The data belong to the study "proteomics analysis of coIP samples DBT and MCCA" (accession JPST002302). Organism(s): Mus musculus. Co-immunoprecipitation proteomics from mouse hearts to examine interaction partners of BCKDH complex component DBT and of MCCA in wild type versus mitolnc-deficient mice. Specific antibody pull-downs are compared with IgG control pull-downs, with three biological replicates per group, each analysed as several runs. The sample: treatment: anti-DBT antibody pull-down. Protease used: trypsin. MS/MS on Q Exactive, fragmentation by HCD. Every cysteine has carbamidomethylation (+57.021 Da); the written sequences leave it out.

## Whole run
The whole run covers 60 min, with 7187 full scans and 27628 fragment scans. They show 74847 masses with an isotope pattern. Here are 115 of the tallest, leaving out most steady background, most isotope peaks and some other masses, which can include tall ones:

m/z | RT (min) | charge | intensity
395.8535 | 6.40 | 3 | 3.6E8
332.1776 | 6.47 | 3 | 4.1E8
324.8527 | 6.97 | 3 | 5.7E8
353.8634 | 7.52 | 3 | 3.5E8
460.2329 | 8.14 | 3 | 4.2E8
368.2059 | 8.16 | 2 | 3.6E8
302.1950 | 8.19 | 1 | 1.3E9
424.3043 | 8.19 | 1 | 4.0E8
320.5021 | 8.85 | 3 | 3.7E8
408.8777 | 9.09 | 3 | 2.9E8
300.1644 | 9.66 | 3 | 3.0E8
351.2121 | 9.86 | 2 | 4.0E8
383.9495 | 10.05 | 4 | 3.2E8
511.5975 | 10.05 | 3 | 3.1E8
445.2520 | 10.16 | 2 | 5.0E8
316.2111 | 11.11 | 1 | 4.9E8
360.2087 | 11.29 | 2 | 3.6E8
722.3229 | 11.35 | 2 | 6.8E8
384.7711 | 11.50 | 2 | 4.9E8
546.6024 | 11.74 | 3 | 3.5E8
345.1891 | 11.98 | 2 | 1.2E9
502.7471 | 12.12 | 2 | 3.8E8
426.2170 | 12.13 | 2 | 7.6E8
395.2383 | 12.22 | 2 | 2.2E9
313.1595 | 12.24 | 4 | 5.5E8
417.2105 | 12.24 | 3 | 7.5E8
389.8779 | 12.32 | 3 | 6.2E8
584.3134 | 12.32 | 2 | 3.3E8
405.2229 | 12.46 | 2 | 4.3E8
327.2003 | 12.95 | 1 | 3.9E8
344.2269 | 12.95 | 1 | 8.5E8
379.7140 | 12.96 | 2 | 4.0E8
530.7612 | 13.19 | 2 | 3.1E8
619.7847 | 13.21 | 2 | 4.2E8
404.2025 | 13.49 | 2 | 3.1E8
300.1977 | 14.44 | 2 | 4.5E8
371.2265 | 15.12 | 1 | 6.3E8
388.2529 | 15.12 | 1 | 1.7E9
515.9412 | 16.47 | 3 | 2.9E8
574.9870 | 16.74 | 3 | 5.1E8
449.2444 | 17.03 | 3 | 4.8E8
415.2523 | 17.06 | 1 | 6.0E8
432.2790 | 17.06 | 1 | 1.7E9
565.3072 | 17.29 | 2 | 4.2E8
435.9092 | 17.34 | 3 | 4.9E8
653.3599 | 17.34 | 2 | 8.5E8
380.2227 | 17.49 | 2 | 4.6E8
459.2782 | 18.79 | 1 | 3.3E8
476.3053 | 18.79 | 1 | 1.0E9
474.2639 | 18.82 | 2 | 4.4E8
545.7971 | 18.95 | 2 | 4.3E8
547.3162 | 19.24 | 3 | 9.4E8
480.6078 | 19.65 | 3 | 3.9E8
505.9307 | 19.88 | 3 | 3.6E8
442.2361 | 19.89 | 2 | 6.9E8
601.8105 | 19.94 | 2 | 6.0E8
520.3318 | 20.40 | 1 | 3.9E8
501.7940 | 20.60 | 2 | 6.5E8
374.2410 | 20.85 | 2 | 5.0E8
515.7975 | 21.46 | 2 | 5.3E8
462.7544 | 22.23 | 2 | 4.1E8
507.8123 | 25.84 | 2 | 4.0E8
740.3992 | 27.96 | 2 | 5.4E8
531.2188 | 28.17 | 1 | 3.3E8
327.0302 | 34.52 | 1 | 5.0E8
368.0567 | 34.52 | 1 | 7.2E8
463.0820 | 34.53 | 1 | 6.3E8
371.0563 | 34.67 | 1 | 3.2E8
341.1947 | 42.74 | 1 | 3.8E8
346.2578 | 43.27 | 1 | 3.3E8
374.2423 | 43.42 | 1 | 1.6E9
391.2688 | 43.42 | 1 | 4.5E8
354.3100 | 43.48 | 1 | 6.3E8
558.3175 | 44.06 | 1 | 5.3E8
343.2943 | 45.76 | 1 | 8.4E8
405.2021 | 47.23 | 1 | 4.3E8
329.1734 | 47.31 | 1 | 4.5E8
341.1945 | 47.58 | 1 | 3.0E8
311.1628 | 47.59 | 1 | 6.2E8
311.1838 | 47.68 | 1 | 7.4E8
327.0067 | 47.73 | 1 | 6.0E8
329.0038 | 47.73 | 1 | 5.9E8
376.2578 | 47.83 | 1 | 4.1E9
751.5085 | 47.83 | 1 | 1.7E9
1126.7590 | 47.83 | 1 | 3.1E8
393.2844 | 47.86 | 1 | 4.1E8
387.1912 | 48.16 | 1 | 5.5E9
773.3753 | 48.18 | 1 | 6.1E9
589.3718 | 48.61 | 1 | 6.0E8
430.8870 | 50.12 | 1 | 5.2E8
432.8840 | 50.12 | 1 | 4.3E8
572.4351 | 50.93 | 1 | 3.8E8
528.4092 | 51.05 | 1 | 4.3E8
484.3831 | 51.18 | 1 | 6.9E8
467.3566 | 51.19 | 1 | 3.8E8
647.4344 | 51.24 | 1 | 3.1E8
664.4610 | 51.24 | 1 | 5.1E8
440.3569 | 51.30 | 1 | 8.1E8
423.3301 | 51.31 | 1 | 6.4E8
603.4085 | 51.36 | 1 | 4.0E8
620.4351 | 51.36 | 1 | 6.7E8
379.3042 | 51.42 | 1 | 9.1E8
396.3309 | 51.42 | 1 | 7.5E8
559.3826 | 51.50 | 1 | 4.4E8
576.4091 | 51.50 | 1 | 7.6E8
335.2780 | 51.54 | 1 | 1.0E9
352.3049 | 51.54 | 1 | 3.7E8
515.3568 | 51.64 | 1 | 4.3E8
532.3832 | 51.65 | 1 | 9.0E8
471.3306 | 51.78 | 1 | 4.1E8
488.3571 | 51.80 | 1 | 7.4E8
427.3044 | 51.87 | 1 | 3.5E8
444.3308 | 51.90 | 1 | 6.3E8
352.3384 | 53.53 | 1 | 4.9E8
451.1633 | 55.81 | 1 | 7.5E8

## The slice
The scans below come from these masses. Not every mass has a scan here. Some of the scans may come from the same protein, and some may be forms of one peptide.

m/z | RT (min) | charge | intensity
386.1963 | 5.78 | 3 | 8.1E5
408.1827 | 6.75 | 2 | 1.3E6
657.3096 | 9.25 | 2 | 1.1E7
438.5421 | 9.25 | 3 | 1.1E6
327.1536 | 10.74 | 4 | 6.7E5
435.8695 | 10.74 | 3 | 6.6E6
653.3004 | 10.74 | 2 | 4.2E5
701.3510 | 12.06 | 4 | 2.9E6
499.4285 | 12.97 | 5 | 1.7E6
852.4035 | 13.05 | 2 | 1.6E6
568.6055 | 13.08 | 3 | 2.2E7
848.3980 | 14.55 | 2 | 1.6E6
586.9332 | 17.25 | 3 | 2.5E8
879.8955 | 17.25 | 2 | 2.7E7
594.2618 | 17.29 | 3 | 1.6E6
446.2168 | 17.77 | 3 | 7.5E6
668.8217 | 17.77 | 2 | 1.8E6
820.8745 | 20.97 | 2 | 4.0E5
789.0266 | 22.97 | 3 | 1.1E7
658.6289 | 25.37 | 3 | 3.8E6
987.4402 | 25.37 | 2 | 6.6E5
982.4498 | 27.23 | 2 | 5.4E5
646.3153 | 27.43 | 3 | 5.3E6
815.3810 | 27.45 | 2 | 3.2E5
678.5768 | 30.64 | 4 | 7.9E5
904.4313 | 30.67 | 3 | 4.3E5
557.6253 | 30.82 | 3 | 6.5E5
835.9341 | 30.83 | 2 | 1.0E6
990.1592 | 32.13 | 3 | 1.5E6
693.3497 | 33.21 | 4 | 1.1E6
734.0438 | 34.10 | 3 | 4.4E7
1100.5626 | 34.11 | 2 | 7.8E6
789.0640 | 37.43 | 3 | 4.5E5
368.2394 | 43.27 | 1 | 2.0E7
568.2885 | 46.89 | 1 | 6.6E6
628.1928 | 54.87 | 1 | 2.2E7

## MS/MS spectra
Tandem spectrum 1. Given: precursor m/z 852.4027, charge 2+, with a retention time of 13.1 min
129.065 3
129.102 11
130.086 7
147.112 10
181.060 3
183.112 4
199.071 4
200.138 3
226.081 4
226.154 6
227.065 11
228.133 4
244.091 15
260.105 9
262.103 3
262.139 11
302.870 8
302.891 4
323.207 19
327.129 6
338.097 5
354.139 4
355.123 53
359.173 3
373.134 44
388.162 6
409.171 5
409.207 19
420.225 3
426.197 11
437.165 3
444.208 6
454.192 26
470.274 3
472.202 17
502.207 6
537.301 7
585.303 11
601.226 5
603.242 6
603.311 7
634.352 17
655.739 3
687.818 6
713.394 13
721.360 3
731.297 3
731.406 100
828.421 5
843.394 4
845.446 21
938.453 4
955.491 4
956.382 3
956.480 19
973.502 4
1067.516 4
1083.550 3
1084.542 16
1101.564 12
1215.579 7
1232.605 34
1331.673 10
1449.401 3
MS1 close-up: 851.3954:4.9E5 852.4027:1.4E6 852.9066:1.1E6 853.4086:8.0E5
Possible identities:
  EDQVMQQNPPKFDK - firm
Interpreted peaks: y1 +K at 147.112, y2 +D at 262.139, y3 +F at 409.207, y4 +K at 537.301, y5 +P at 634.352, y6 +P at 731.406, y7 +N at 845.446, y8 +Q at 973.502, y9 +Q at 1101.564, y10 +M at 1232.605, y11 +V at 1331.673, b3 +EDQ at 373.134, b4 +V at 472.202, b5 +M at 603.242, b6 +Q at 731.297, y1-H2O at 129.102, y1-NH3 at 130.086, y6-H2O at 713.394, y7-NH3 at 828.421, y8-H2O at 955.491, y8-NH3 at 956.480, y9-H2O at 1083.550, y9-NH3 at 1084.542, y10-NH3 at 1215.579, y12-H2O²⁺ at 721.360, b2-H2O at 227.065, b3-H2O at 355.123, b4-H2O at 454.192, b8-NH3 at 956.382, a4 at 444.208, precursor-H2O²⁺ at 843.394, int(QV-CO) at 200.138, int(PK) at 226.154, int(QV) at 228.133, int(DQ) at 244.091, int(MQ) at 260.105, int(PPK) at 323.207, int(QVM) at 359.173, int(MQQ) at 388.162, int(PPKF) at 470.274, int(MQQN) at 502.207, int(PPKFD) at 585.303

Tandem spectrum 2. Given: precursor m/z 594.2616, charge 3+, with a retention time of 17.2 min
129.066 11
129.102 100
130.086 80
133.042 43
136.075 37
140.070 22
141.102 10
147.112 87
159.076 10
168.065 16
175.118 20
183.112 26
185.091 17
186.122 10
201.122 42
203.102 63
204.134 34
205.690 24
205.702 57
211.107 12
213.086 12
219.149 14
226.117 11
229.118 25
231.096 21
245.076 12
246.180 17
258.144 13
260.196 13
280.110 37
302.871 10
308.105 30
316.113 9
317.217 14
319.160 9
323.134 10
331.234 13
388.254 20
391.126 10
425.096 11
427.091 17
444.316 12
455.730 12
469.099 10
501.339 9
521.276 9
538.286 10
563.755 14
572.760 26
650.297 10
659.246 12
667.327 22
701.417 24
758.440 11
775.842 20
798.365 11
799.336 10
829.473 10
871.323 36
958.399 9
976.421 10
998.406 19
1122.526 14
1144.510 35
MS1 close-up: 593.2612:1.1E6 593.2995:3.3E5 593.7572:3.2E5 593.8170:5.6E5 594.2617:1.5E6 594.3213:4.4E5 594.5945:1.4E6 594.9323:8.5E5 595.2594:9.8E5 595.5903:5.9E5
Possible identities:
  TECFVPDDKEEYVK + a sodium ion in place of a proton (+21.982 Da) (site open) - good
Interpreted peaks: y1 +K at 147.112, y2 +V at 246.180, y4 +EY at 538.286, y5 +E at 667.327, y7²⁺ +DK at 455.730, y9 +PD(na) at 1144.510, y9²⁺ at 572.760, y12²⁺ +CFV at 775.842, b2 +TE at 231.096, b3 +C at 391.126, b7 at 871.323, y1-H2O at 129.102, y1-NH3 at 130.086, y5-NH3 at 650.297, y9-H2O²⁺ at 563.755, b2-H2O at 213.086, a2 at 203.102, imm C(cam) at 133.042, imm Y at 136.075

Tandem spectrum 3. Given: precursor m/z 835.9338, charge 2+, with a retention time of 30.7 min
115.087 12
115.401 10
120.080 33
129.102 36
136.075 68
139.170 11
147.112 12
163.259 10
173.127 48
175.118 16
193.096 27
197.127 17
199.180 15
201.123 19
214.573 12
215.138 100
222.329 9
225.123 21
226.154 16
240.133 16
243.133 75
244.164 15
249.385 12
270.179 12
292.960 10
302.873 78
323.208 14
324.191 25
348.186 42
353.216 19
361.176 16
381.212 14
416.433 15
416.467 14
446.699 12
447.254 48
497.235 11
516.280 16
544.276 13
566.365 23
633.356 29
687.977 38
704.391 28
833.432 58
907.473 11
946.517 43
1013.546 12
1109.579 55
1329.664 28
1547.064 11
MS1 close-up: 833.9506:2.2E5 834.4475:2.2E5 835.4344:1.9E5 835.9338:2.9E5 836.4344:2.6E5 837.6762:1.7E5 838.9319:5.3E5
Possible identities:
  ELVGYYIEASVVGSGK - firm
Interpreted peaks: y1 +K at 147.112, y4 +GSG at 348.186, y5 +V at 447.254, y7 +SV at 633.356, y8 +A at 704.391, y9 +E at 833.432, y10 +I at 946.517, y11 +Y at 1109.579, y13 +GY at 1329.664, b2 +EL at 243.133, y1-H2O at 129.102, b2-H2O at 225.123, b3-H2O at 324.191, b4-H2O at 381.212, b5-H2O at 544.276, a2 at 215.138, int(LVG) at 270.179, int(GYYI) at 497.235, imm Y at 136.075

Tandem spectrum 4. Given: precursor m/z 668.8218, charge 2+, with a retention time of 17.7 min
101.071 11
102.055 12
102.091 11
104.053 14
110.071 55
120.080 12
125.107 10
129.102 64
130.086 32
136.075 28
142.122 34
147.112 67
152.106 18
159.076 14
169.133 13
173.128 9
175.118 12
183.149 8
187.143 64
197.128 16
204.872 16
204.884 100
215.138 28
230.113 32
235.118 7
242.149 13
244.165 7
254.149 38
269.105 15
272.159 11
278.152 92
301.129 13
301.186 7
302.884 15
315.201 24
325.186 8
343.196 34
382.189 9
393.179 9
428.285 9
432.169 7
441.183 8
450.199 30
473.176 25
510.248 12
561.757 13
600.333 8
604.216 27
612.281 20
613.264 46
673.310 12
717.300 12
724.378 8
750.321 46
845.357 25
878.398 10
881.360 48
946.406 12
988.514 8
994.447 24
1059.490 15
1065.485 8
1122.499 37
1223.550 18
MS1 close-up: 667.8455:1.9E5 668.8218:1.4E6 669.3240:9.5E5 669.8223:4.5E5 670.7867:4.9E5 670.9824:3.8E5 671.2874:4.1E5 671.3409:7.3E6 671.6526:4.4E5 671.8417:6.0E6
Possible identities:
  LTGAIMHYGN(deam)MK - firm
Interpreted peaks: y1 +K at 147.112, y2 +M at 278.152, y3 +N(deam) at 393.179, y4 +G at 450.199, y5 +Y at 613.264, y6 +H at 750.321, y7 +M at 881.360, y7²⁺ at 441.183, y8 +I at 994.447, y9 +A at 1065.485, y10 +G at 1122.499, y10²⁺ at 561.757, y11 +T at 1223.550, y11²⁺ at 612.281, b2 +LT at 215.138, b3 +G at 272.159, b4 +A at 343.196, b7 +IMH at 724.378, b10 +YGN(deam) at 1059.490, y1-H2O at 129.102, y1-NH3 at 130.086, b2-H2O at 197.128, b3-H2O at 254.149, b4-H2O at 325.186, a2 at 187.143, a3 at 244.165, a4 at 315.201, int(TG) at 159.076, int(TGA) at 230.113, int(GAI) at 242.149, int(MH) at 269.105, int(HY) at 301.129, int(IMH) at 382.189, int(MHY) at 432.169, int(HYGN(deam)) at 473.176, imm M at 104.053, imm H at 110.071, imm Y at 136.075

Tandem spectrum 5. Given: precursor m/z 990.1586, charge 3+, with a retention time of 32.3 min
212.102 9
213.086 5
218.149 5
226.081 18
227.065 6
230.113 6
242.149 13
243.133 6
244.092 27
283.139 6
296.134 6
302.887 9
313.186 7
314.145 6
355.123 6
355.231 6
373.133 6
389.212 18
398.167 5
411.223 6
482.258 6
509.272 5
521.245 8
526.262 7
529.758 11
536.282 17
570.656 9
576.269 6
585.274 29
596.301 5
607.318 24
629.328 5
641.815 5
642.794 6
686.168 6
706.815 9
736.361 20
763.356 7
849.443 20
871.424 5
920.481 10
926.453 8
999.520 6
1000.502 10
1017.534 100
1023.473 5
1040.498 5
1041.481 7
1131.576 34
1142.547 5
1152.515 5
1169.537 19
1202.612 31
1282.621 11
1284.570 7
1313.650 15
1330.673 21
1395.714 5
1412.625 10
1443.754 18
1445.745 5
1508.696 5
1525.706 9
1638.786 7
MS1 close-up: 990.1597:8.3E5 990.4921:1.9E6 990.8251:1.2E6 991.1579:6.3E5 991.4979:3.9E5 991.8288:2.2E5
Possible identities:
  ENPNAN(deam)KGTLEDQIIQANPALEAFGNAK - tentative
  ENPN(deam)ANKGTLEDQIIQANPALEAFGNAK - tentative
Interpreted peaks, taking the likeliest candidate: y2 +AK at 218.149, y4 +GN at 389.212, y5 +F at 536.282, y6 +A at 607.318, y7 +E at 736.361, y8 +L at 849.443, y9 +A at 920.481, y10 +P at 1017.534, y10²⁺ at 509.272, y11 +N at 1131.576, y12 +A at 1202.612, y13 +Q at 1330.673, y14 +I at 1443.754, b2 +EN at 244.092, b10 at 1040.498, b11 +E at 1169.537, b11²⁺ at 585.274, b12 +D at 1284.570, b13 +Q at 1412.625, b13²⁺ at 706.815, b14 +I at 1525.706, b14²⁺ at 763.356, b15 +I at 1638.786, y10-H2O at 999.520, y10-NH3 at 1000.502, y13-NH3 at 1313.650, b2-H2O at 226.081, b2-NH3 at 227.065, b10-NH3 at 1023.473, b11-NH3 at 1152.515, b11-H2O²⁺ at 576.269, int(NP) at 212.102, int(QI) at 242.149, int(LE) at 243.133, int(PNA) at 283.139, int(IQA) at 313.186, int(QAN) at 314.145, int(EDQ-H2O) at 355.123, int(QII) at 355.231, int(EDQ) at 373.133, int(PNAN(deam)) at 398.167, int(PALE) at 411.223, int(PALEA) at 482.258, int(PNAN(deam)K) at 526.262, int(PALEAF) at 629.328

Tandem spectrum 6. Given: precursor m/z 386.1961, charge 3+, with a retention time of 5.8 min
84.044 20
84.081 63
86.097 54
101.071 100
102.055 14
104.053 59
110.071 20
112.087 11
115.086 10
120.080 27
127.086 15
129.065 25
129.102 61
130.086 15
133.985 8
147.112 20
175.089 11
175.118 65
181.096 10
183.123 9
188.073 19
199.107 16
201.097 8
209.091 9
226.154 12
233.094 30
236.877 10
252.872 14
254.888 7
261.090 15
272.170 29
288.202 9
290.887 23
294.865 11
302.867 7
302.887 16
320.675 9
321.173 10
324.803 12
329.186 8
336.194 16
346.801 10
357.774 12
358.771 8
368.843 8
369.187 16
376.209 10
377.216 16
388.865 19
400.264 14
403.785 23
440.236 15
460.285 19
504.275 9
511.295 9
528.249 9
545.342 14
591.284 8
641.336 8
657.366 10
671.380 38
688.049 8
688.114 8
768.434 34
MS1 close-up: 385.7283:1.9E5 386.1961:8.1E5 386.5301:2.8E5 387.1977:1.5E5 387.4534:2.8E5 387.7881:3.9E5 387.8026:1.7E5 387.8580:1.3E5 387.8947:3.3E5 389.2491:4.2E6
Possible identities:
  GAMEPPKGNQK - good
Interpreted peaks: y1 +K at 147.112, y6 at 671.380, y6²⁺ at 336.194, y7 +P at 768.434, b2 +GA at 129.065, y1-H2O at 129.102, y1-NH3 at 130.086, y7-NH3²⁺ at 376.209, y8-H2O²⁺ at 440.236, a2 at 101.071, imm E-H2O at 84.044, imm K-NH3 at 84.081, imm E at 102.055, imm M at 104.053

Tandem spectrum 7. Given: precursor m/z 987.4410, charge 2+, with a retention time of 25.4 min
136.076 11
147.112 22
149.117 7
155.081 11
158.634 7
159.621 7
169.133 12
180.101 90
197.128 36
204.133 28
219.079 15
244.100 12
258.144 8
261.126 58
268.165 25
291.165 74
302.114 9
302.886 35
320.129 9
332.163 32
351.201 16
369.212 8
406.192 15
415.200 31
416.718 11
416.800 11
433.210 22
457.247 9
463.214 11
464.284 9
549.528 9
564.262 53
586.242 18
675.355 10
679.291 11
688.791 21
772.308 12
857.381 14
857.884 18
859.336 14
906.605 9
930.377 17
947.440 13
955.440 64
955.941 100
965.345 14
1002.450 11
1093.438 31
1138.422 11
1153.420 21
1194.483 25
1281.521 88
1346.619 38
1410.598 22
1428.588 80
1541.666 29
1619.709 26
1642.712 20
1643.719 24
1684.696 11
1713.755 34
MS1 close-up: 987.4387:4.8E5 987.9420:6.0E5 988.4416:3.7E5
Possible identities:
  LM(ox)ATLFSTYASADTGDSGK with a sodium ion in place of a proton (+21.982 Da) (unlocalised) - good
Interpreted peaks: y1 +K at 147.112, y2 +G at 204.133, y3 +S at 291.165, y4 +D at 406.192, y5 +G at 463.214, y6 +T at 564.262, y8 +AD(na) at 772.308, y9 +S at 859.336, y10 +A at 930.377, y11 +Y at 1093.438, y12 +T at 1194.483, y13 +S at 1281.521, y14 +F at 1428.588, y15 +L at 1541.666, y16 +T at 1642.712, y17 +A at 1713.755, y17²⁺ at 857.381, b2 +LM(ox) at 261.126, b3 +A at 332.163, b4 +T at 433.210, b2-CH4SO at 197.128, b3-CH4SO at 268.165, b4-CH4SO at 369.212, b4-H2O at 415.200, b6-H2O at 675.355, b13-CH4SO at 1346.619, b16-CH4SO at 1619.709, precursor-CH4SO²⁺ at 955.440, int(M(ox)A) at 219.079, int(M(ox)AT-H2O) at 302.114, int(M(ox)AT) at 320.129, imm Y at 136.076, y17²⁺ iso1 at 857.884, precursor-CH4SO²⁺ iso1 at 955.941, y16 iso1 at 1643.719

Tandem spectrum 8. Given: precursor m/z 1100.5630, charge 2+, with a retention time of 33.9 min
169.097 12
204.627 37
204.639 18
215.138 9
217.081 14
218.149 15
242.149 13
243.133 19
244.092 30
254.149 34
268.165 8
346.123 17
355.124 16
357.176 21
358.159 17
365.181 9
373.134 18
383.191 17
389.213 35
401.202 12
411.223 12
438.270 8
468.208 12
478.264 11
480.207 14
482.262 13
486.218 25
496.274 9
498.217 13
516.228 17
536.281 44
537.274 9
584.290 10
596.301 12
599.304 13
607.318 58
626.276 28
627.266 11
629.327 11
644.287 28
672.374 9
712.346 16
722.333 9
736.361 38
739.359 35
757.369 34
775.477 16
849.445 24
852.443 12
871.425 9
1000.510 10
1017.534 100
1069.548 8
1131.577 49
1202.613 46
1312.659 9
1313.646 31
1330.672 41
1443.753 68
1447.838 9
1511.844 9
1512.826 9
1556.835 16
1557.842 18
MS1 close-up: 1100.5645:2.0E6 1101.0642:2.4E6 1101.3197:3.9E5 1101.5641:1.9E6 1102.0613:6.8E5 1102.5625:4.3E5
Possible identities:
  GTLEDQIIQANPALEAFGNAK - firm
Interpreted peaks: y2 +AK at 218.149, y4 +GN at 389.213, y5 +F at 536.281, y6 +A at 607.318, y7 +E at 736.361, y8 +L at 849.445, y10 +PA at 1017.534, y11 +N at 1131.577, y12 +A at 1202.613, y13 +Q at 1330.672, y14 +I at 1443.753, y15 +I at 1556.835, b4 at 401.202, b5 +D at 516.228, b6 +Q at 644.287, b7 +I at 757.369, b10 +IQA at 1069.548, y10-NH3 at 1000.510, y13-H2O at 1312.659, y13-NH3 at 1313.646, b3-H2O at 254.149, b4-H2O at 383.191, b5-H2O at 498.217, b6-H2O at 626.276, b6-NH3 at 627.266, b7-H2O at 739.359, b8-H2O at 852.443, int(PA) at 169.097, int(TL) at 215.138, int(QI) at 242.149, int(LE) at 243.133, int(DQ) at 244.092, int(EDQ-H2O) at 355.124, int(DQI) at 357.176, int(LED) at 358.159, int(EDQ) at 373.134, int(PALE) at 411.223, int(PALEA) at 482.262, int(LEDQ) at 486.218, int(PALEAF) at 629.327, y15 iso1 at 1557.842

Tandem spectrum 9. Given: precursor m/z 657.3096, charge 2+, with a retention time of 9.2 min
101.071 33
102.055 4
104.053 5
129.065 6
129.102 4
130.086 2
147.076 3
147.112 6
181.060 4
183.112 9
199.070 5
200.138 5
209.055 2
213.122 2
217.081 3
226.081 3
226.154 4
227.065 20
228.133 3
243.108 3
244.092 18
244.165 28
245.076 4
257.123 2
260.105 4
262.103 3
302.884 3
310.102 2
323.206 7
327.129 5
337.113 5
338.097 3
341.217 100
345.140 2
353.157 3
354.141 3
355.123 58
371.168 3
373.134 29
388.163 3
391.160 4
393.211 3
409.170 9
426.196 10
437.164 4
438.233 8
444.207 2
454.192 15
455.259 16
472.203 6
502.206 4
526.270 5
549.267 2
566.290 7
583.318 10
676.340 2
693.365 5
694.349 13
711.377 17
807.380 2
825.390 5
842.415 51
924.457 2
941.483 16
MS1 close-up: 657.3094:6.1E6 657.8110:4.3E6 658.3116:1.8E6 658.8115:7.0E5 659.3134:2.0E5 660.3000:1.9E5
Relative to scan 1, this peptide measures about 390.19 Da lighter. Shared peaks include that scan's b3, b4 and y1. Moved by the same mass: scan 1's y5 to 244.165 (y2 here), y6 to 341.217 (y3 here), y7 to 455.259 (y4 here), y8 to 583.318 (y5 here), y9 to 711.377 (y6 here).
Possible identities:
  EDQVMQQNPPK - firm
Interpreted peaks: y1 +K at 147.112, y2 +P at 244.165, y3 +P at 341.217, y4 +N at 455.259, y5 +Q at 583.318, y6 +Q at 711.377, y7 +M at 842.415, y8 +V at 941.483, b2 +ED at 245.076, b3 +Q at 373.134, b4 +V at 472.203, y1-H2O at 129.102, y1-NH3 at 130.086, y2-H2O at 226.154, y3-H2O at 323.206, y4-NH3 at 438.233, y5-NH3 at 566.290, y6-NH3 at 694.349, y7-NH3 at 825.390, y8-NH3 at 924.457, b2-H2O at 227.065, b3-H2O at 355.123, b4-H2O at 454.192, a1 at 102.055, a2 at 217.081, a3 at 345.140, a4 at 444.207, int(QV-CO) at 200.138, int(QV) at 228.133, int(QN) at 243.108, int(DQ) at 244.092, int(QQ) at 257.123, int(MQ) at 260.105, int(QQN) at 371.168, int(MQQ) at 388.163, int(MQQN) at 502.206, imm Q at 101.071, imm M at 104.053

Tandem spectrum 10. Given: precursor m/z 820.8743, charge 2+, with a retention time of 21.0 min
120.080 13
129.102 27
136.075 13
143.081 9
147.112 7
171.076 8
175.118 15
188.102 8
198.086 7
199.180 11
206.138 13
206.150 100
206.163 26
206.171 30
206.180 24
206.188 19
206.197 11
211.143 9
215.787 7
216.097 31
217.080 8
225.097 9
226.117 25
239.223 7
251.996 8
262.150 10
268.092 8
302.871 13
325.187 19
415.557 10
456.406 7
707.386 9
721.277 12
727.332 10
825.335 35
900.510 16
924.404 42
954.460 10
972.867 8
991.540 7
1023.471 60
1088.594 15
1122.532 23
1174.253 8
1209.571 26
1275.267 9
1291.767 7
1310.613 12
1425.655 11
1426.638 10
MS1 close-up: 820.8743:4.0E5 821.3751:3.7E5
Possible identities:
  NTDTSVVVSW(diox)EESR - good
Interpreted peaks: y1 +R at 175.118, y2 +S at 262.150, y6 at 825.335, y7 +V at 924.404, y8 +V at 1023.471, y9 +V at 1122.532, y10 +S at 1209.571, y11 +T at 1310.613, y12 +D at 1425.655, b2 +NT at 216.097, y5-NH3 at 721.277, b2-H2O at 198.086, a2 at 188.102

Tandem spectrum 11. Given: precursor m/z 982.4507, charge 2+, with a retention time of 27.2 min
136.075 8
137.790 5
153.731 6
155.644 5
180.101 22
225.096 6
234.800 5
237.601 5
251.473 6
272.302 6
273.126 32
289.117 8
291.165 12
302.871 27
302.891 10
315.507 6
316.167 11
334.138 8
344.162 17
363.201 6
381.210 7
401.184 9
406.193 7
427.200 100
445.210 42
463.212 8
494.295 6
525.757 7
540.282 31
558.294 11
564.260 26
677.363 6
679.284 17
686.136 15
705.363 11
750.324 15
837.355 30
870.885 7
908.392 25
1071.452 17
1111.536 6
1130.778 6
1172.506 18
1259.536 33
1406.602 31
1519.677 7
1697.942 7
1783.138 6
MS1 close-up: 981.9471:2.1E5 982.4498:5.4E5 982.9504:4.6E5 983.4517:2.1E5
Relative to scan 7, this peptide measures about 9.98 Da lighter. Shared peaks include that scan's y3, y4, y5 and y6.
Possible identities:
  (fo)-LMATLFSTYASADTGDSGK - good
Interpreted peaks: y3 +SGK at 291.165, y4 +D at 406.193, y5 +G at 463.212, y6 +T at 564.260, y7 +D at 679.284, y8 +A at 750.324, y9 +S at 837.355, y10 +A at 908.392, y11 +Y at 1071.452, y12 +T at 1172.506, y13 +S at 1259.536, y14 +F at 1406.602, y15 +L at 1519.677, b2 +(fo)-LM at 273.126, b3 +A at 344.162, b4 +T at 445.210, b5 +L at 558.294, b6 +F at 705.363, b4-H2O at 427.200, b5-H2O at 540.282, a3 at 316.167, a6 at 677.363, imm Y at 136.075

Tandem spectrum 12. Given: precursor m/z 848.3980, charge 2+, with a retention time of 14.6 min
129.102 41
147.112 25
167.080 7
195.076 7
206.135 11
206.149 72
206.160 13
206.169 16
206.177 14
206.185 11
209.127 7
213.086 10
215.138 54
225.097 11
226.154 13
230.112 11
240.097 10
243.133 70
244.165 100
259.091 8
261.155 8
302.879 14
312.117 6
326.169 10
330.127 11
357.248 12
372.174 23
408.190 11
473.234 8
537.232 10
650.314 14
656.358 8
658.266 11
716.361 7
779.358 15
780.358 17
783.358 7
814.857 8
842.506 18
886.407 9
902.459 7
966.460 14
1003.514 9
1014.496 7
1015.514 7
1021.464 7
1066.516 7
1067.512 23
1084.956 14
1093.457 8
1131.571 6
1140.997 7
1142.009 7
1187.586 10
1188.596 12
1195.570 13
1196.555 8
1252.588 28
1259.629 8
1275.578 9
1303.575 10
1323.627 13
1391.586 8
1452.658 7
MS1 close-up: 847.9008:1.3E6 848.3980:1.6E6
Possible identities:
  LEEASGATSAQIEM(ox)NK isolated at M+1 - firm
Interpreted peaks: y1 +K at 147.112, y2 +N at 261.155, y3 +M(ox) at 408.190, y4 +E at 537.232, y5 +I at 650.314, y12 at 1252.588, y13 +A at 1323.627, y14 +E at 1452.658, b2 +LE at 243.133, b3 +E at 372.174, y1-H2O at 129.102, y4-CH4SO at 473.234, a2 at 215.138, int(GAT) at 230.112, int(EEA-H2O) at 312.117, int(EEA) at 330.127

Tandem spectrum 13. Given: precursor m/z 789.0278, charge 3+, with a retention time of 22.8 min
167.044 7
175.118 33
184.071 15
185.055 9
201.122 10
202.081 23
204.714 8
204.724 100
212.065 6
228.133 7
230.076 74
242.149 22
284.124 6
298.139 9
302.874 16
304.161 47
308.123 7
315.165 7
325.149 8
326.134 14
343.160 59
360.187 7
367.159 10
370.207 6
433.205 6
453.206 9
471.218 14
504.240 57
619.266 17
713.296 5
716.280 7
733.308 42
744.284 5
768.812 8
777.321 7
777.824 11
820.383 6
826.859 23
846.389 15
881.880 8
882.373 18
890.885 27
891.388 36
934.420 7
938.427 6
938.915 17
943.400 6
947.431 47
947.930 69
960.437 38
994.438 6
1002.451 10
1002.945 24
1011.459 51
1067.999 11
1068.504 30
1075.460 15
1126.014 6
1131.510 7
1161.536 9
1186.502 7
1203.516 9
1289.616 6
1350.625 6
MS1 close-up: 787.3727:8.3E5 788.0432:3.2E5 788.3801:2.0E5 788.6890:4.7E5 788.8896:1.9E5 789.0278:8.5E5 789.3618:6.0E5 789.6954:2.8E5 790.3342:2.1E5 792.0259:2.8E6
Possible identities:
  NDLQLQVQSETEN(deam)LMDAEER isolated at M+2 - tentative
  NDLQLQVQ(deam)SETENLMDAEER isolated at M+2 - speculative
  NDLQLQ(deam)VQSETENLMDAEER isolated at M+2 - speculative
Interpreted peaks, taking the likeliest candidate: y1 +R at 175.118, y2 +E at 304.161, y3 +E at 433.205, y4 +A at 504.240, y5 +D at 619.266, b2 +ND at 230.076, b3 +L at 343.160, b4 +Q at 471.218, y15-NH3²⁺ at 881.880, y17-NH3²⁺ at 1002.451, b2-H2O at 212.065, b3-H2O at 325.149, b3-NH3 at 326.134, b4-H2O at 453.206, a2 at 202.081, a3 at 315.165, int(QLQ) at 370.207, y15-NH3²⁺ iso1 at 882.373, y17-NH3²⁺ iso1 at 1002.945

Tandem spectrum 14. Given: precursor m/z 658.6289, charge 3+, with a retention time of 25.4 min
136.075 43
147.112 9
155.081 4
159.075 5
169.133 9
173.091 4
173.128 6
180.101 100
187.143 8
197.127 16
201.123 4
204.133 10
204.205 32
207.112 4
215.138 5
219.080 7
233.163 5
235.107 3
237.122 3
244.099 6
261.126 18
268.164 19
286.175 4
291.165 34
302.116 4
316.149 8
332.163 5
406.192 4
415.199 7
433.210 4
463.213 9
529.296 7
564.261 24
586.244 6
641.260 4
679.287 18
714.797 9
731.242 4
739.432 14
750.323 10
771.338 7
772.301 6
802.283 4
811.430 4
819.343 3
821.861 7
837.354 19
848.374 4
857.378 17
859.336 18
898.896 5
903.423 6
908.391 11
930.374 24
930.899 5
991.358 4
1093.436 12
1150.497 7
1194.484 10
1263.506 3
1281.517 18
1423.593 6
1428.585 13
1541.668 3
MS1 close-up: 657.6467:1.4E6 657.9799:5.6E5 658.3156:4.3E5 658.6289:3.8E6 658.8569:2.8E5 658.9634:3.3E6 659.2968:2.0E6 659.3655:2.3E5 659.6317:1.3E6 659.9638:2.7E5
Same neutral mass as scan 7, in a different charge state and at about the same time. Recurring here: that scan's y9, y10, y11, y12, y13, y14, y15 and y17²⁺.
Possible identities:
  LM(ox)ATLFSTYASADTGDSGK, carrying a sodium ion in place of a proton (+21.982 Da) at an undetermined site - good
Interpreted peaks: y1 +K at 147.112, y2 +G at 204.133, y3 +S at 291.165, y4 +D at 406.192, y5 +G at 463.213, y6 +T at 564.261, y8 +AD(na) at 772.301, y9 +S at 859.336, y10 +A at 930.374, y11 +Y at 1093.436, y12 +T at 1194.484, y13 +S at 1281.517, y13²⁺ at 641.260, y14 +F at 1428.585, y14²⁺ at 714.797, y15 +L at 1541.668, y15²⁺ at 771.338, y16²⁺ +T at 821.861, y17²⁺ +A at 857.378, y18²⁺ +M(ox) at 930.899, b2 +LM(ox) at 261.126, b3 +A at 332.163, b4 +T at 433.210, y13-H2O at 1263.506, y17-H2O²⁺ at 848.374, y18-CH4SO²⁺ at 898.896, b2-CH4SO at 197.127, b3-CH4SO at 268.164, b4-H2O at 415.199, int(AT-H2O) at 155.081, int(AS) at 159.075, int(AT) at 173.091, int(TL-CO) at 187.143, int(FS-CO) at 207.112, int(TL) at 215.138, int(M(ox)A) at 219.080, int(FS) at 235.107, int(ATL) at 286.175, imm Y at 136.075

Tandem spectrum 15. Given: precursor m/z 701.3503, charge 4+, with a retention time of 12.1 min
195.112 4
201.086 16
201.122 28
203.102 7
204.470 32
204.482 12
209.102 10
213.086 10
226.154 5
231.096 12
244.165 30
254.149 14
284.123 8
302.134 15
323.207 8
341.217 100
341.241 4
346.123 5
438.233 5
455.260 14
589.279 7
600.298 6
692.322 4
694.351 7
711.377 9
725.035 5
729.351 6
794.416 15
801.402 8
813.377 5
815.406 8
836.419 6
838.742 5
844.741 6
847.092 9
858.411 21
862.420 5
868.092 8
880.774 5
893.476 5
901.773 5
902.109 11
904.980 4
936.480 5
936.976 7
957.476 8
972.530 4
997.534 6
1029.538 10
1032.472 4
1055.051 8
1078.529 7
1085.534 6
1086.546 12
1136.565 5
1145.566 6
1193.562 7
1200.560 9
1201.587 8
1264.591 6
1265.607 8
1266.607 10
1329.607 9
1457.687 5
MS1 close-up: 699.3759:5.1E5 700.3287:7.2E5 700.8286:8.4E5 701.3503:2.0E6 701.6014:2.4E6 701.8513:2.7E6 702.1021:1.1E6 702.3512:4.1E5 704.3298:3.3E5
Relative to scan 9, this peptide measures about 1488.77 Da heavier. Shared peaks include scan 9's y2, y3, y4 and y6.
Possible identities:
  VTAETEN(deam)GKTVTIKEDQVM(ox)QQNPPK - fair
Interpreted peaks: y2 +PK at 244.165, y3 +P at 341.217, y4 +N at 455.260, y6 +QQ at 711.377, y7 +M(ox) at 858.411, y8 +V at 957.476, y9 +Q at 1085.534, y10 +D at 1200.560, y11 +E at 1329.607, y12 +K at 1457.687, y12²⁺ at 729.351, y14²⁺ +TI at 836.419, y16²⁺ +TV at 936.480, y19²⁺ +N(deam)GK at 1086.546, y21²⁺ +TE at 1201.587, y21³⁺ at 801.402, y23³⁺ +AE at 868.092, y24³⁺ +T at 901.773, b2 +VT at 201.122, b10 at 1032.472, y2-H2O at 226.154, y3-H2O at 323.207, y4-NH3 at 438.233, y6-NH3 at 694.351, y7-CH4SO at 794.416, y8-CH4SO at 893.476, y10-CH4SO at 1136.565, y11-CH4SO at 1265.607, b3-H2O at 254.149, int(PP) at 195.112, int(AE) at 201.086, int(ET-CO) at 203.102, int(ET-H2O) at 213.086, int(ET) at 231.096, int(TAE-H2O) at 284.123, int(TAE) at 302.134, int(TEN(deam)) at 346.123, y24³⁺ iso1 at 902.109, y16²⁺ iso1 at 936.976, y11-CH4SO iso1 at 1266.607

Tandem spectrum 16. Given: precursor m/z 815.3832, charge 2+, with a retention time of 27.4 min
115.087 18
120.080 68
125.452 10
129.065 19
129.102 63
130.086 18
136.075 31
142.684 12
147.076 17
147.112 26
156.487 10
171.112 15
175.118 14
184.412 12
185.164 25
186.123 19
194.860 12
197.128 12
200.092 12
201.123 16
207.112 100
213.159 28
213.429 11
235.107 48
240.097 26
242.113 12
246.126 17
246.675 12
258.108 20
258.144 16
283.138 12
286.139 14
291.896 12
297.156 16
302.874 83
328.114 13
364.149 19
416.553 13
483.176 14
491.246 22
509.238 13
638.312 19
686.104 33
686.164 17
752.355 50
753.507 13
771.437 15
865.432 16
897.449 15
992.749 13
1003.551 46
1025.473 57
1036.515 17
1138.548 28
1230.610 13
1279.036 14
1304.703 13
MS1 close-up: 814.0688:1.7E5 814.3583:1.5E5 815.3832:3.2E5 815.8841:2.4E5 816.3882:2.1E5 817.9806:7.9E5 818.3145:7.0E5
Possible identities:
  SFEQLCINFTNEK - firm
Interpreted peaks: y1 +K at 147.112, y4 +TNE at 491.246, y5 +F at 638.312, y6 +N at 752.355, y7 +I at 865.432, y8 +C at 1025.473, y9 +L at 1138.548, b2 +SF at 235.107, b3 +E at 364.149, y1-H2O at 129.102, y1-NH3 at 130.086, y2-H2O at 258.144, a2 at 207.112, imm F at 120.080

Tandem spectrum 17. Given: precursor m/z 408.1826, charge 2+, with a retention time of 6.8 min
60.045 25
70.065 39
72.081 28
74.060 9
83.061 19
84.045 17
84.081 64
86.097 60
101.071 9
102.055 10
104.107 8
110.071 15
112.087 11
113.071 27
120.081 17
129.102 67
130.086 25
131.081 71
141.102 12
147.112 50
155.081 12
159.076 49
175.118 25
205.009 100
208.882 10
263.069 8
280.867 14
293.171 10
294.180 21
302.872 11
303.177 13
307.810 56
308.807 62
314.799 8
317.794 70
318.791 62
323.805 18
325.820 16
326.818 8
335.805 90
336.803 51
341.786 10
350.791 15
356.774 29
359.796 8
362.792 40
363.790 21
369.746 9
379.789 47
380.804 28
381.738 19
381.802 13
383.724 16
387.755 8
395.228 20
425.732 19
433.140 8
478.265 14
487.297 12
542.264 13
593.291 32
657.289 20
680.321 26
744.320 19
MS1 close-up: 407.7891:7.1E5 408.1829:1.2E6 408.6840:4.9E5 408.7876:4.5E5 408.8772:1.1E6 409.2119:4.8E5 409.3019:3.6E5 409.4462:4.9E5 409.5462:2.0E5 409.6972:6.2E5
Possible identities:
  ASDM(ox)TFK - firm
Interpreted peaks: y1 +K at 147.112, y2 +F at 294.180, y3 +T at 395.228, y4 +M(ox) at 542.264, y5 +D at 657.289, y6 +S at 744.320, b2 +AS at 159.076, y1-H2O at 129.102, y1-NH3 at 130.086, y4-CH4SO at 478.265, y5-CH4SO at 593.291, y6-CH4SO at 680.321, a2 at 131.081, imm S at 60.045, imm T at 74.060, imm K-NH3 at 84.081, imm F at 120.081

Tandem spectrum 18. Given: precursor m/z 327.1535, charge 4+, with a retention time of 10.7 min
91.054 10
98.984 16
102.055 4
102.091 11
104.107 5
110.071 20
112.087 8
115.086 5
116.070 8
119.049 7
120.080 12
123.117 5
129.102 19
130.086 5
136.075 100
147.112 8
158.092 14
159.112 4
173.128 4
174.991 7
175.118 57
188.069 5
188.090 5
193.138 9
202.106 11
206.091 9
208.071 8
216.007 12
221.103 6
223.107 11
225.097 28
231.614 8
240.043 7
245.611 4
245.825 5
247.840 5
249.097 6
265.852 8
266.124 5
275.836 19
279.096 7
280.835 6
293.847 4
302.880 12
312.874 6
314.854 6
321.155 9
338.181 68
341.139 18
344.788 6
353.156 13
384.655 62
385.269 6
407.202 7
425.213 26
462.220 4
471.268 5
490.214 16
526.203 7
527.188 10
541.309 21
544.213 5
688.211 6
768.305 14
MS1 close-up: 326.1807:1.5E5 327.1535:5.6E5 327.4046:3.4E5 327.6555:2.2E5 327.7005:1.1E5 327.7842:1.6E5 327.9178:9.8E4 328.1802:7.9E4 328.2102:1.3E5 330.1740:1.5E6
Possible identities:
  SHQHYDLSYR - firm
Interpreted peaks: y1 +R at 175.118, y2 +Y at 338.181, y3 +S at 425.213, b2 +SH at 225.097, b3 +Q at 353.156, b4 +H at 490.214, b4²⁺ at 245.611, b6 +YD at 768.305, b6²⁺ at 384.655, y1-NH3 at 158.092, y2-NH3 at 321.155, y3-H2O at 407.202, a4 at 462.220, int(HQ) at 266.124, int(YD) at 279.096, int(QHYD) at 544.213, imm H at 110.071, imm R-NH3 at 112.087, imm Y at 136.075

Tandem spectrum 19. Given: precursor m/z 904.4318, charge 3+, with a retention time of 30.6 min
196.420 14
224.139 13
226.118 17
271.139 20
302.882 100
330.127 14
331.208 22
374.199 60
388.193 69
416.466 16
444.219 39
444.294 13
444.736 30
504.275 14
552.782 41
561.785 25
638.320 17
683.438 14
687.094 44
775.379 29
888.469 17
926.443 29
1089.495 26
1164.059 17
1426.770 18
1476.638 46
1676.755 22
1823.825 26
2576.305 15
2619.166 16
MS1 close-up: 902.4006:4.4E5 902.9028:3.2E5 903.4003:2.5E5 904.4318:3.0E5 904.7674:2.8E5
Possible identities:
  RSEAPPHIFSISDNAYQYMLTDR - firm
Interpreted peaks: y4 at 504.275, y7 +QYM at 926.443, y8 +Y at 1089.495, y12 at 1476.638, y14 +SI at 1676.755, y15 +F at 1823.825, b4 at 444.219, b5²⁺ +P at 271.139, b6 +P at 638.320, b7 +H at 775.379, b7²⁺ at 388.193, b8 +I at 888.469, b8²⁺ at 444.736, b10²⁺ +FS at 561.785, b10-H2O²⁺ at 552.782

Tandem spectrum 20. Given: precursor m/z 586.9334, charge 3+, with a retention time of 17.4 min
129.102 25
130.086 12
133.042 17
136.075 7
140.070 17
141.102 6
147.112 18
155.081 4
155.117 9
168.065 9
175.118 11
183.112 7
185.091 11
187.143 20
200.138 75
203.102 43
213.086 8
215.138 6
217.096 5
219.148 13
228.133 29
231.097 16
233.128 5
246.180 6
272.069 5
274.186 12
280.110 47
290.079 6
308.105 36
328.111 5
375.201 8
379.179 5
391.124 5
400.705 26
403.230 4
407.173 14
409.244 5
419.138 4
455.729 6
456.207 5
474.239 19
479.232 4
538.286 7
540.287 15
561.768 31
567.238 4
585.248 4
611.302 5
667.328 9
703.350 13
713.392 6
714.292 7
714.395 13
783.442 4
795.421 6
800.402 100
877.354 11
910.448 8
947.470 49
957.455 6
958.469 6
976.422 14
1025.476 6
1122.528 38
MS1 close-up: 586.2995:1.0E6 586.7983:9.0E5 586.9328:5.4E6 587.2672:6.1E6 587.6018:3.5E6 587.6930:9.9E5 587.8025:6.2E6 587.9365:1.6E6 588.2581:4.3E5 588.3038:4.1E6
Against scan 2, the neutral mass is about 21.98 Da lighter. Recurring here: that scan's b2, b3, y1, y2, y4, y5 and y7²⁺. Shifted by that mass, divided by the ion's charge: scan 2's y9 to 1122.528, y9²⁺ to 561.768.
Possible identities:
  TECFVPDDKEEYVK - firm
Interpreted peaks: y1 +K at 147.112, y2 +V at 246.180, y3 +Y at 409.244, y4 +E at 538.286, y5 +E at 667.328, y6 +K at 795.421, y7 +D at 910.448, y7²⁺ at 455.729, y8 +D at 1025.476, y9 +P at 1122.528, y9²⁺ at 561.768, y10²⁺ +V at 611.302, b2 +TE at 231.097, b3 +C at 391.124, y1-H2O at 129.102, y1-NH3 at 130.086, b2-H2O at 213.086, a2 at 203.102, int(PDD) at 328.111, int(CFV) at 407.173, int(PDDK) at 456.207, int(PDDKE) at 585.248, int(PDDKEE) at 714.292, imm C(cam) at 133.042, imm Y at 136.075

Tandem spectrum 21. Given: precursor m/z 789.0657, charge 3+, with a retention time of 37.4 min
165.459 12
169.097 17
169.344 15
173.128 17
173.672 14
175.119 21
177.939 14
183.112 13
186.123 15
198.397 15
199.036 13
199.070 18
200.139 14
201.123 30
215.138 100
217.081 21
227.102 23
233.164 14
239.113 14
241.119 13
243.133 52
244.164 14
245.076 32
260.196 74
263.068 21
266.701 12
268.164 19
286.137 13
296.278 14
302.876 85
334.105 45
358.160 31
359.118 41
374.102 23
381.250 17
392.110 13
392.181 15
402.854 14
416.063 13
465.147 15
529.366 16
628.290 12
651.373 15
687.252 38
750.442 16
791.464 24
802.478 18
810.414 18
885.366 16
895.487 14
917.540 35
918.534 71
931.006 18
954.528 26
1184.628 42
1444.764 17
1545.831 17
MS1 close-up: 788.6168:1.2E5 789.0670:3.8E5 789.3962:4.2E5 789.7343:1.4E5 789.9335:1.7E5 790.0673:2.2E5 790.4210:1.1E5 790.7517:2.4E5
Possible identities:
  IEDM(ox)AMLTFLHEPAVLYN(deam)LK - good
Interpreted peaks: y2 +LK at 260.196, y5 +LYN(deam) at 651.373, y6 +V at 750.442, y8 +PA at 918.534, y10 +HE at 1184.628, y12 +FL at 1444.764, y13 +T at 1545.831, y15²⁺ +ML at 895.487, y16²⁺ +A at 931.006, b2 +IE at 243.133, b3 +D at 358.160, a2 at 215.138, int(PAV) at 268.164, int(DM(ox)A) at 334.105, int(EDM(ox)-H2O) at 374.102, int(PAVL) at 381.250, int(EDM(ox)) at 392.110, int(LYN(deam)) at 392.181, int(DM(ox)AM) at 465.147

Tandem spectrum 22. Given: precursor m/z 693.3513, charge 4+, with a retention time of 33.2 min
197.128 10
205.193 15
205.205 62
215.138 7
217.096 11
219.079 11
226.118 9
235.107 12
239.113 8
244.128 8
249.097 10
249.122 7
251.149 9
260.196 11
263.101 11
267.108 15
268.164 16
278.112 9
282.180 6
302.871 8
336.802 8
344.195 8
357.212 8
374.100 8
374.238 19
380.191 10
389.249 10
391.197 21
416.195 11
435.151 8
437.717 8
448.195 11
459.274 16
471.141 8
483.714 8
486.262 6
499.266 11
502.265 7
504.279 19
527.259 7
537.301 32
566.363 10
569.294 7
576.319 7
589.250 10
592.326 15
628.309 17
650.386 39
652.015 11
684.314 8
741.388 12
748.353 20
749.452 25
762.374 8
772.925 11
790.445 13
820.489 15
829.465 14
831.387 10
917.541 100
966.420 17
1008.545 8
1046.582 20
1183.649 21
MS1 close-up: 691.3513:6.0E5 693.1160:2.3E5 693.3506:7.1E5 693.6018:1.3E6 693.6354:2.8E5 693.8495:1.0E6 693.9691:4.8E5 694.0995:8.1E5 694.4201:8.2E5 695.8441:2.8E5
Possible identities:
  FDKIEDM(ox)AM(ox)LTFLHEPAVLYNLK - firm
Interpreted peaks: y2 +LK at 260.196, y3 +N at 374.238, y4 +Y at 537.301, y5 +L at 650.386, y6 +V at 749.452, y7 +A at 820.489, y8 +P at 917.541, y8²⁺ at 459.274, y9 +E at 1046.582, y10 +H at 1183.649, y10²⁺ at 592.326, y13²⁺ +TFL at 772.925, y14²⁺ +L at 829.465, b2 +FD at 263.101, b3 +K at 391.197, b4 +I at 504.279, b6 +ED at 748.353, b7²⁺ +M(ox) at 448.195, b8 +A at 966.420, b8²⁺ at 483.714, y3-NH3 at 357.212, b4-NH3²⁺ at 244.128, b7-CH4SO at 831.387, a2 at 235.107, int(LT-H2O) at 197.128, int(LT) at 215.138, int(M(ox)A) at 219.079, int(HE-CO) at 239.113, int(HE-H2O) at 249.097, int(TF) at 249.122, int(LH) at 251.149, int(HE) at 267.108, int(PAV) at 268.164, int(YN) at 278.112, int(LHE) at 380.191, int(TFLH) at 499.266, int(FLHE) at 527.259

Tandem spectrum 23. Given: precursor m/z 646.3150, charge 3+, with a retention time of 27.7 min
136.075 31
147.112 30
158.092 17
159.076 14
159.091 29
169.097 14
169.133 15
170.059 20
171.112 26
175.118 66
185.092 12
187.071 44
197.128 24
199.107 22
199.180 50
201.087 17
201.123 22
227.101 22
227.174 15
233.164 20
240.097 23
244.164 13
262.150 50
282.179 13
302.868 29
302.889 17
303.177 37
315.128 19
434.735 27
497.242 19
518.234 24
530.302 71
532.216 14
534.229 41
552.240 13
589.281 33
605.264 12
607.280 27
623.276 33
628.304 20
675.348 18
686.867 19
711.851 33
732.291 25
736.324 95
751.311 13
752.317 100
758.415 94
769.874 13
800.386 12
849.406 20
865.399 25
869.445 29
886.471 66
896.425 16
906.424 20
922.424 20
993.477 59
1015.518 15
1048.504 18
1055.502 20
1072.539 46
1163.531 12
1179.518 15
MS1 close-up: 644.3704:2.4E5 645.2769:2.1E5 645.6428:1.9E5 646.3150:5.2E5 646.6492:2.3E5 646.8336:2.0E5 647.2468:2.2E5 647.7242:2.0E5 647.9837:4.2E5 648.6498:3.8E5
Possible identities:
  (fo)-HADTVAELGEQIDNLQR - tentative
  HADT(fo)VAELGEQIDNLQR - speculative
Interpreted peaks, taking the likeliest candidate: y1 +R at 175.118, y2 +Q at 303.177, y4 +NL at 530.302, y6 +ID at 758.415, y7 +Q at 886.471, y8 +E at 1015.518, y9 +G at 1072.539, b5 at 552.240, b6 +A at 623.276, b7 +E at 752.317, b8 +L at 865.399, b9 +G at 922.424, b11 +EQ at 1179.518, y1-NH3 at 158.092, y5-NH3 at 628.304, y7-NH3 at 869.445, y7-H2O²⁺ at 434.735, y9-NH3 at 1055.502, b5-H2O at 534.229, b6-H2O at 605.264, int(AD-CO) at 159.076, int(VA) at 171.112, int(AD) at 187.071, int(AE) at 201.087, int(TV) at 201.123, int(GEQ) at 315.128

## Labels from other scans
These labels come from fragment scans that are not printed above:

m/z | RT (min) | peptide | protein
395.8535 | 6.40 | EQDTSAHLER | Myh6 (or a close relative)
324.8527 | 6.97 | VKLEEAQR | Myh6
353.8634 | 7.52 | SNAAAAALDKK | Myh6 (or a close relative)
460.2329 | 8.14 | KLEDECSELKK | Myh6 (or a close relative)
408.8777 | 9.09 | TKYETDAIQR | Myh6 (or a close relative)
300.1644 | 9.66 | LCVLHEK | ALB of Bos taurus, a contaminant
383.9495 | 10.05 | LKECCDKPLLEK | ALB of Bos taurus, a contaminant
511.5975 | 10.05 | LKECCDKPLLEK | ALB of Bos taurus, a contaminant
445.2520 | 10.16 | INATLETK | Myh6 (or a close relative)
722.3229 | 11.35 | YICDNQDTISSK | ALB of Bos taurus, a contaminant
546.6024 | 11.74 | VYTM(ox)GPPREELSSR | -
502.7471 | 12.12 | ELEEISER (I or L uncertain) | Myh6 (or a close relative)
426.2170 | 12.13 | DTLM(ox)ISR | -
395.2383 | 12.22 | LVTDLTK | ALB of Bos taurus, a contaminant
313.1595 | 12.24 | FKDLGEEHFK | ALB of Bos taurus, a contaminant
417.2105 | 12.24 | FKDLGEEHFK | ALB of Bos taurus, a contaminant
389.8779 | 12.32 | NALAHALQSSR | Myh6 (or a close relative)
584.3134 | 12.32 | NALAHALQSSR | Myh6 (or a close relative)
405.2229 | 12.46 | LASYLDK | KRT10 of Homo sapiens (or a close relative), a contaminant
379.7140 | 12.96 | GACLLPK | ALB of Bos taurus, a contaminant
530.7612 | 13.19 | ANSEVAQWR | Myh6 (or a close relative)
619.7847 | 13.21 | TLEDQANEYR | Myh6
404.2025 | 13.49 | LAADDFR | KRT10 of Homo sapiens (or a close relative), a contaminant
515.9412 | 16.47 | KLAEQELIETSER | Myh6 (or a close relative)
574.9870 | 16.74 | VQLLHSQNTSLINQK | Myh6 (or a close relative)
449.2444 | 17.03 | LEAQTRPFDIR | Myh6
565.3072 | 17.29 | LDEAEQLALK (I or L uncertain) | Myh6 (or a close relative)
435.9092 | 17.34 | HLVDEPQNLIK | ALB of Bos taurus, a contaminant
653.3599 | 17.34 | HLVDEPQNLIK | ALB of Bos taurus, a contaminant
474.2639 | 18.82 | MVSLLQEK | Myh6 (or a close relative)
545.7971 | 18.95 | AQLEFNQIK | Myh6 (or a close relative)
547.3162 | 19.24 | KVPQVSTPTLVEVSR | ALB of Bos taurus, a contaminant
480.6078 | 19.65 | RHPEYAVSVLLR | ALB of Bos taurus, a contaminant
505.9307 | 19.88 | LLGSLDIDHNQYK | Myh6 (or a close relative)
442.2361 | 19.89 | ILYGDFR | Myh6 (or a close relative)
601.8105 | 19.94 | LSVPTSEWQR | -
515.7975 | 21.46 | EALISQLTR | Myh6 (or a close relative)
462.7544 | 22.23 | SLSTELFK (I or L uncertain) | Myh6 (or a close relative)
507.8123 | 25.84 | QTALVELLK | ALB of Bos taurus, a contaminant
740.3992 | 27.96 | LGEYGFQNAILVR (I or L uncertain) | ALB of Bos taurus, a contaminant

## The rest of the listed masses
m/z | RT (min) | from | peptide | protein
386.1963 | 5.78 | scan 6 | GAMEPPKGNQK | Myom1
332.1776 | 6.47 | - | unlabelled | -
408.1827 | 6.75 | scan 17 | ASDM(ox)TFK | Myh6
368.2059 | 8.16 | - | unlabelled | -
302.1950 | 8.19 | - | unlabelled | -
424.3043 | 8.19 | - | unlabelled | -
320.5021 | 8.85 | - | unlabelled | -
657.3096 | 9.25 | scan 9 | EDQVMQQNPPK | Myh6 (or a close relative)
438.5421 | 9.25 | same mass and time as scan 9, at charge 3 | EDQVMQQNPPK | Myh6 (or a close relative)
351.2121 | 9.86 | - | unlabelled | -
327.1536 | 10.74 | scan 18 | SHQHYDLSYR | Myom1
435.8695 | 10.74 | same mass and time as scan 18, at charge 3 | SHQHYDLSYR | Myom1
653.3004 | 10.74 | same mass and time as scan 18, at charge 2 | SHQHYDLSYR | Myom1
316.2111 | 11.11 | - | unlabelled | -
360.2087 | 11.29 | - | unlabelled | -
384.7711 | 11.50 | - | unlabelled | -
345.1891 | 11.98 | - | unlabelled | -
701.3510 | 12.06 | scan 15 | VTAETEN(deam)GKTVTIKEDQVM(ox)QQNPPK (uncertain) | Myh6, if the peptide is right
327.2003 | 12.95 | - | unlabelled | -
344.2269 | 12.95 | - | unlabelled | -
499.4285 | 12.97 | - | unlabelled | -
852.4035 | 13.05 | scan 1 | EDQVMQQNPPKFDK | Myh6 (or a close relative)
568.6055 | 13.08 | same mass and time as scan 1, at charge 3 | EDQVMQQNPPKFDK | Myh6 (or a close relative)
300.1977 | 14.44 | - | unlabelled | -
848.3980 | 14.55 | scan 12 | LEEASGATSAQIEM(ox)NK isolated at M+1 | a variant or close relative of Myh6
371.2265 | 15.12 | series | likely an ethoxylated polymer, one of a series with steps of C2H4O | -
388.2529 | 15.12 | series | likely an ethoxylated polymer, one of a series with steps of C2H4O | -
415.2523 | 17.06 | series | likely an ethoxylated polymer, one of a series with steps of C2H4O | -
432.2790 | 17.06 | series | likely an ethoxylated polymer, one of a series with steps of C2H4O | -
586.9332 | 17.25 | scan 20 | TECFVPDDKEEYVK | Myh6
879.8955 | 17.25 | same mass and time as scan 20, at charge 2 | TECFVPDDKEEYVK | Myh6
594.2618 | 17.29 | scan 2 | TECFVPDDKEEYVK with a sodium ion in place of a proton (+21.982 Da); the site is not settled | Myh6
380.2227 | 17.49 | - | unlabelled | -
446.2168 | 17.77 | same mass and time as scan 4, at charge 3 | LTGAIMHYGN(deam)MK | Myh6
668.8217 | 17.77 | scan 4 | LTGAIMHYGN(deam)MK | Myh6
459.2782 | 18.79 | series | likely an ethoxylated polymer, one of a series with steps of C2H4O | -
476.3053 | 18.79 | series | likely an ethoxylated polymer, one of a series with steps of C2H4O | -
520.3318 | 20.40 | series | likely an ethoxylated polymer, one of a series with steps of C2H4O | -
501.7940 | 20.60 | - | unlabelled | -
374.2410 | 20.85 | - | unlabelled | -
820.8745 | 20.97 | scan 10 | NTDTSVVVSW(diox)EESR | Myom1
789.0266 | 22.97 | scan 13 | NDLQLQVQSETEN(deam)LMDAEER isolated at M+2 (uncertain) | a variant or close relative of Myh6
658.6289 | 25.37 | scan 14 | LM(ox)ATLFSTYASADTGDSGK and a sodium ion in place of a proton (+21.982 Da), position not fixed by the fragments | Myh6
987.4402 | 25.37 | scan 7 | LM(ox)ATLFSTYASADTGDSGK with a sodium ion in place of a proton (+21.982 Da) (unlocalised) | Myh6
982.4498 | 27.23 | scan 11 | (fo)-LMATLFSTYASADTGDSGK | Myh6
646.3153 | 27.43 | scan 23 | (fo)-HADTVAELGEQIDNLQR (uncertain) | a variant or close relative of Myh6, if the peptide is right
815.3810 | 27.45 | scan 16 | SFEQLCINFTNEK | Myh6 (or a close relative)
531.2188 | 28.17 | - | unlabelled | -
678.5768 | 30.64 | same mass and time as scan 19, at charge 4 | RSEAPPHIFSISDNAYQYMLTDR | Myh6 (or a close relative)
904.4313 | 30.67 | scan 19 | RSEAPPHIFSISDNAYQYMLTDR | Myh6 (or a close relative)
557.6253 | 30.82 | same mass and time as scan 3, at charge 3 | ELVGYYIEASVVGSGK | Myom1
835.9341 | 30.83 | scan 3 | ELVGYYIEASVVGSGK | Myom1
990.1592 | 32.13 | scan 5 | ENPNAN(deam)KGTLEDQIIQANPALEAFGNAK (site uncertain) | Myh6
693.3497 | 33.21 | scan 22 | FDKIEDM(ox)AM(ox)LTFLHEPAVLYNLK | Myh6 (or a close relative)
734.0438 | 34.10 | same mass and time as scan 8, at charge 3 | GTLEDQIIQANPALEAFGNAK | Myh6 (or a close relative)
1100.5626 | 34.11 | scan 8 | GTLEDQIIQANPALEAFGNAK | Myh6 (or a close relative)
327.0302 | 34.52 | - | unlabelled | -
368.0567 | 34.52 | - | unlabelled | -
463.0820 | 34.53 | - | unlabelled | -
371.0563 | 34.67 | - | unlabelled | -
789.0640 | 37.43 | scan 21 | IEDM(ox)AMLTFLHEPAVLYN(deam)LK | Myh6 (or a close relative)
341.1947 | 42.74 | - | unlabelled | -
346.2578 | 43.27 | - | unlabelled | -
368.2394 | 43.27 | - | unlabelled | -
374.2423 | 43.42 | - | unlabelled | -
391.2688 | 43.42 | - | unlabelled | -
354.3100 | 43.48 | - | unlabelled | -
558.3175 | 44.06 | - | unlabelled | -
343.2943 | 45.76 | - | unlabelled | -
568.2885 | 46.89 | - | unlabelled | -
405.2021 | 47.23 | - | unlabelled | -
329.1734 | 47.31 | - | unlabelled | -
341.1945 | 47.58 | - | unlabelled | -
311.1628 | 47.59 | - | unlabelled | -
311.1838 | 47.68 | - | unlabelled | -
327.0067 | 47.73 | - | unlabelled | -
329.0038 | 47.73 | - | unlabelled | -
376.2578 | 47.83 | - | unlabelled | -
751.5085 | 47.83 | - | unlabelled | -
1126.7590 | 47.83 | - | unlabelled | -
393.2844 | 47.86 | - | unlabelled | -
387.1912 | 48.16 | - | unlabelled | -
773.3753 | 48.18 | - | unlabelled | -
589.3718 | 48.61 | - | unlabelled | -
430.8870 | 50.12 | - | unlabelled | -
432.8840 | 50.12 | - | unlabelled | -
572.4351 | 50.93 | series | likely an ethoxylated polymer, one of a series with steps of C2H4O | -
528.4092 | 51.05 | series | likely an ethoxylated polymer, one of a series with steps of C2H4O | -
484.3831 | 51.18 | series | likely an ethoxylated polymer, one of a series with steps of C2H4O | -
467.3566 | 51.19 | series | likely an ethoxylated polymer, one of a series with steps of C2H4O | -
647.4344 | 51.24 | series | likely an ethoxylated polymer, one of a series with steps of C2H4O | -
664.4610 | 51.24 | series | likely an ethoxylated polymer, one of a series with steps of C2H4O | -
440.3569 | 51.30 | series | likely an ethoxylated polymer, one of a series with steps of C2H4O | -
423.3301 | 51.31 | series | likely an ethoxylated polymer, one of a series with steps of C2H4O | -
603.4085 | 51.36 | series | likely an ethoxylated polymer, one of a series with steps of C2H4O | -
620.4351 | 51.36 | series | likely an ethoxylated polymer, one of a series with steps of C2H4O | -
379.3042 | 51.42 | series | likely an ethoxylated polymer, one of a series with steps of C2H4O | -
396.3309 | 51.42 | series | likely an ethoxylated polymer, one of a series with steps of C2H4O | -
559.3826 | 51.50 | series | likely an ethoxylated polymer, one of a series with steps of C2H4O | -
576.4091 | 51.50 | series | likely an ethoxylated polymer, one of a series with steps of C2H4O | -
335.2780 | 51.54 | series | likely an ethoxylated polymer, one of a series with steps of C2H4O | -
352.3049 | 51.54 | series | likely an ethoxylated polymer, one of a series with steps of C2H4O | -
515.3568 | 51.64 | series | likely an ethoxylated polymer, one of a series with steps of C2H4O | -
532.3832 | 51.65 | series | likely an ethoxylated polymer, one of a series with steps of C2H4O | -
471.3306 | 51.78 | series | likely an ethoxylated polymer, one of a series with steps of C2H4O | -
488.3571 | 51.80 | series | likely an ethoxylated polymer, one of a series with steps of C2H4O | -
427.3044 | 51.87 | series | likely an ethoxylated polymer, one of a series with steps of C2H4O | -
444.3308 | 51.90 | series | likely an ethoxylated polymer, one of a series with steps of C2H4O | -
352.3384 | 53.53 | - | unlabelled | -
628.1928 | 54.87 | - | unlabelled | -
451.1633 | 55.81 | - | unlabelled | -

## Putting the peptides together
- Scans 1, 2, 4, 5, 7, 8, 9, 11, 12, 13, 14, 16, 17, 19, 20, 21 and 22: 14 peptides of Myosin-6 (Myh6, Q02566) or of its close relatives. Scans 15 and 23 may belong here too.
- Scans 3, 6, 10 and 18: 4 peptides of Myomesin-1 (Myom1, Q62234). These scans cover residues 9-18, 730-743, 747-762 and 1655-1665 of its 1667 residues.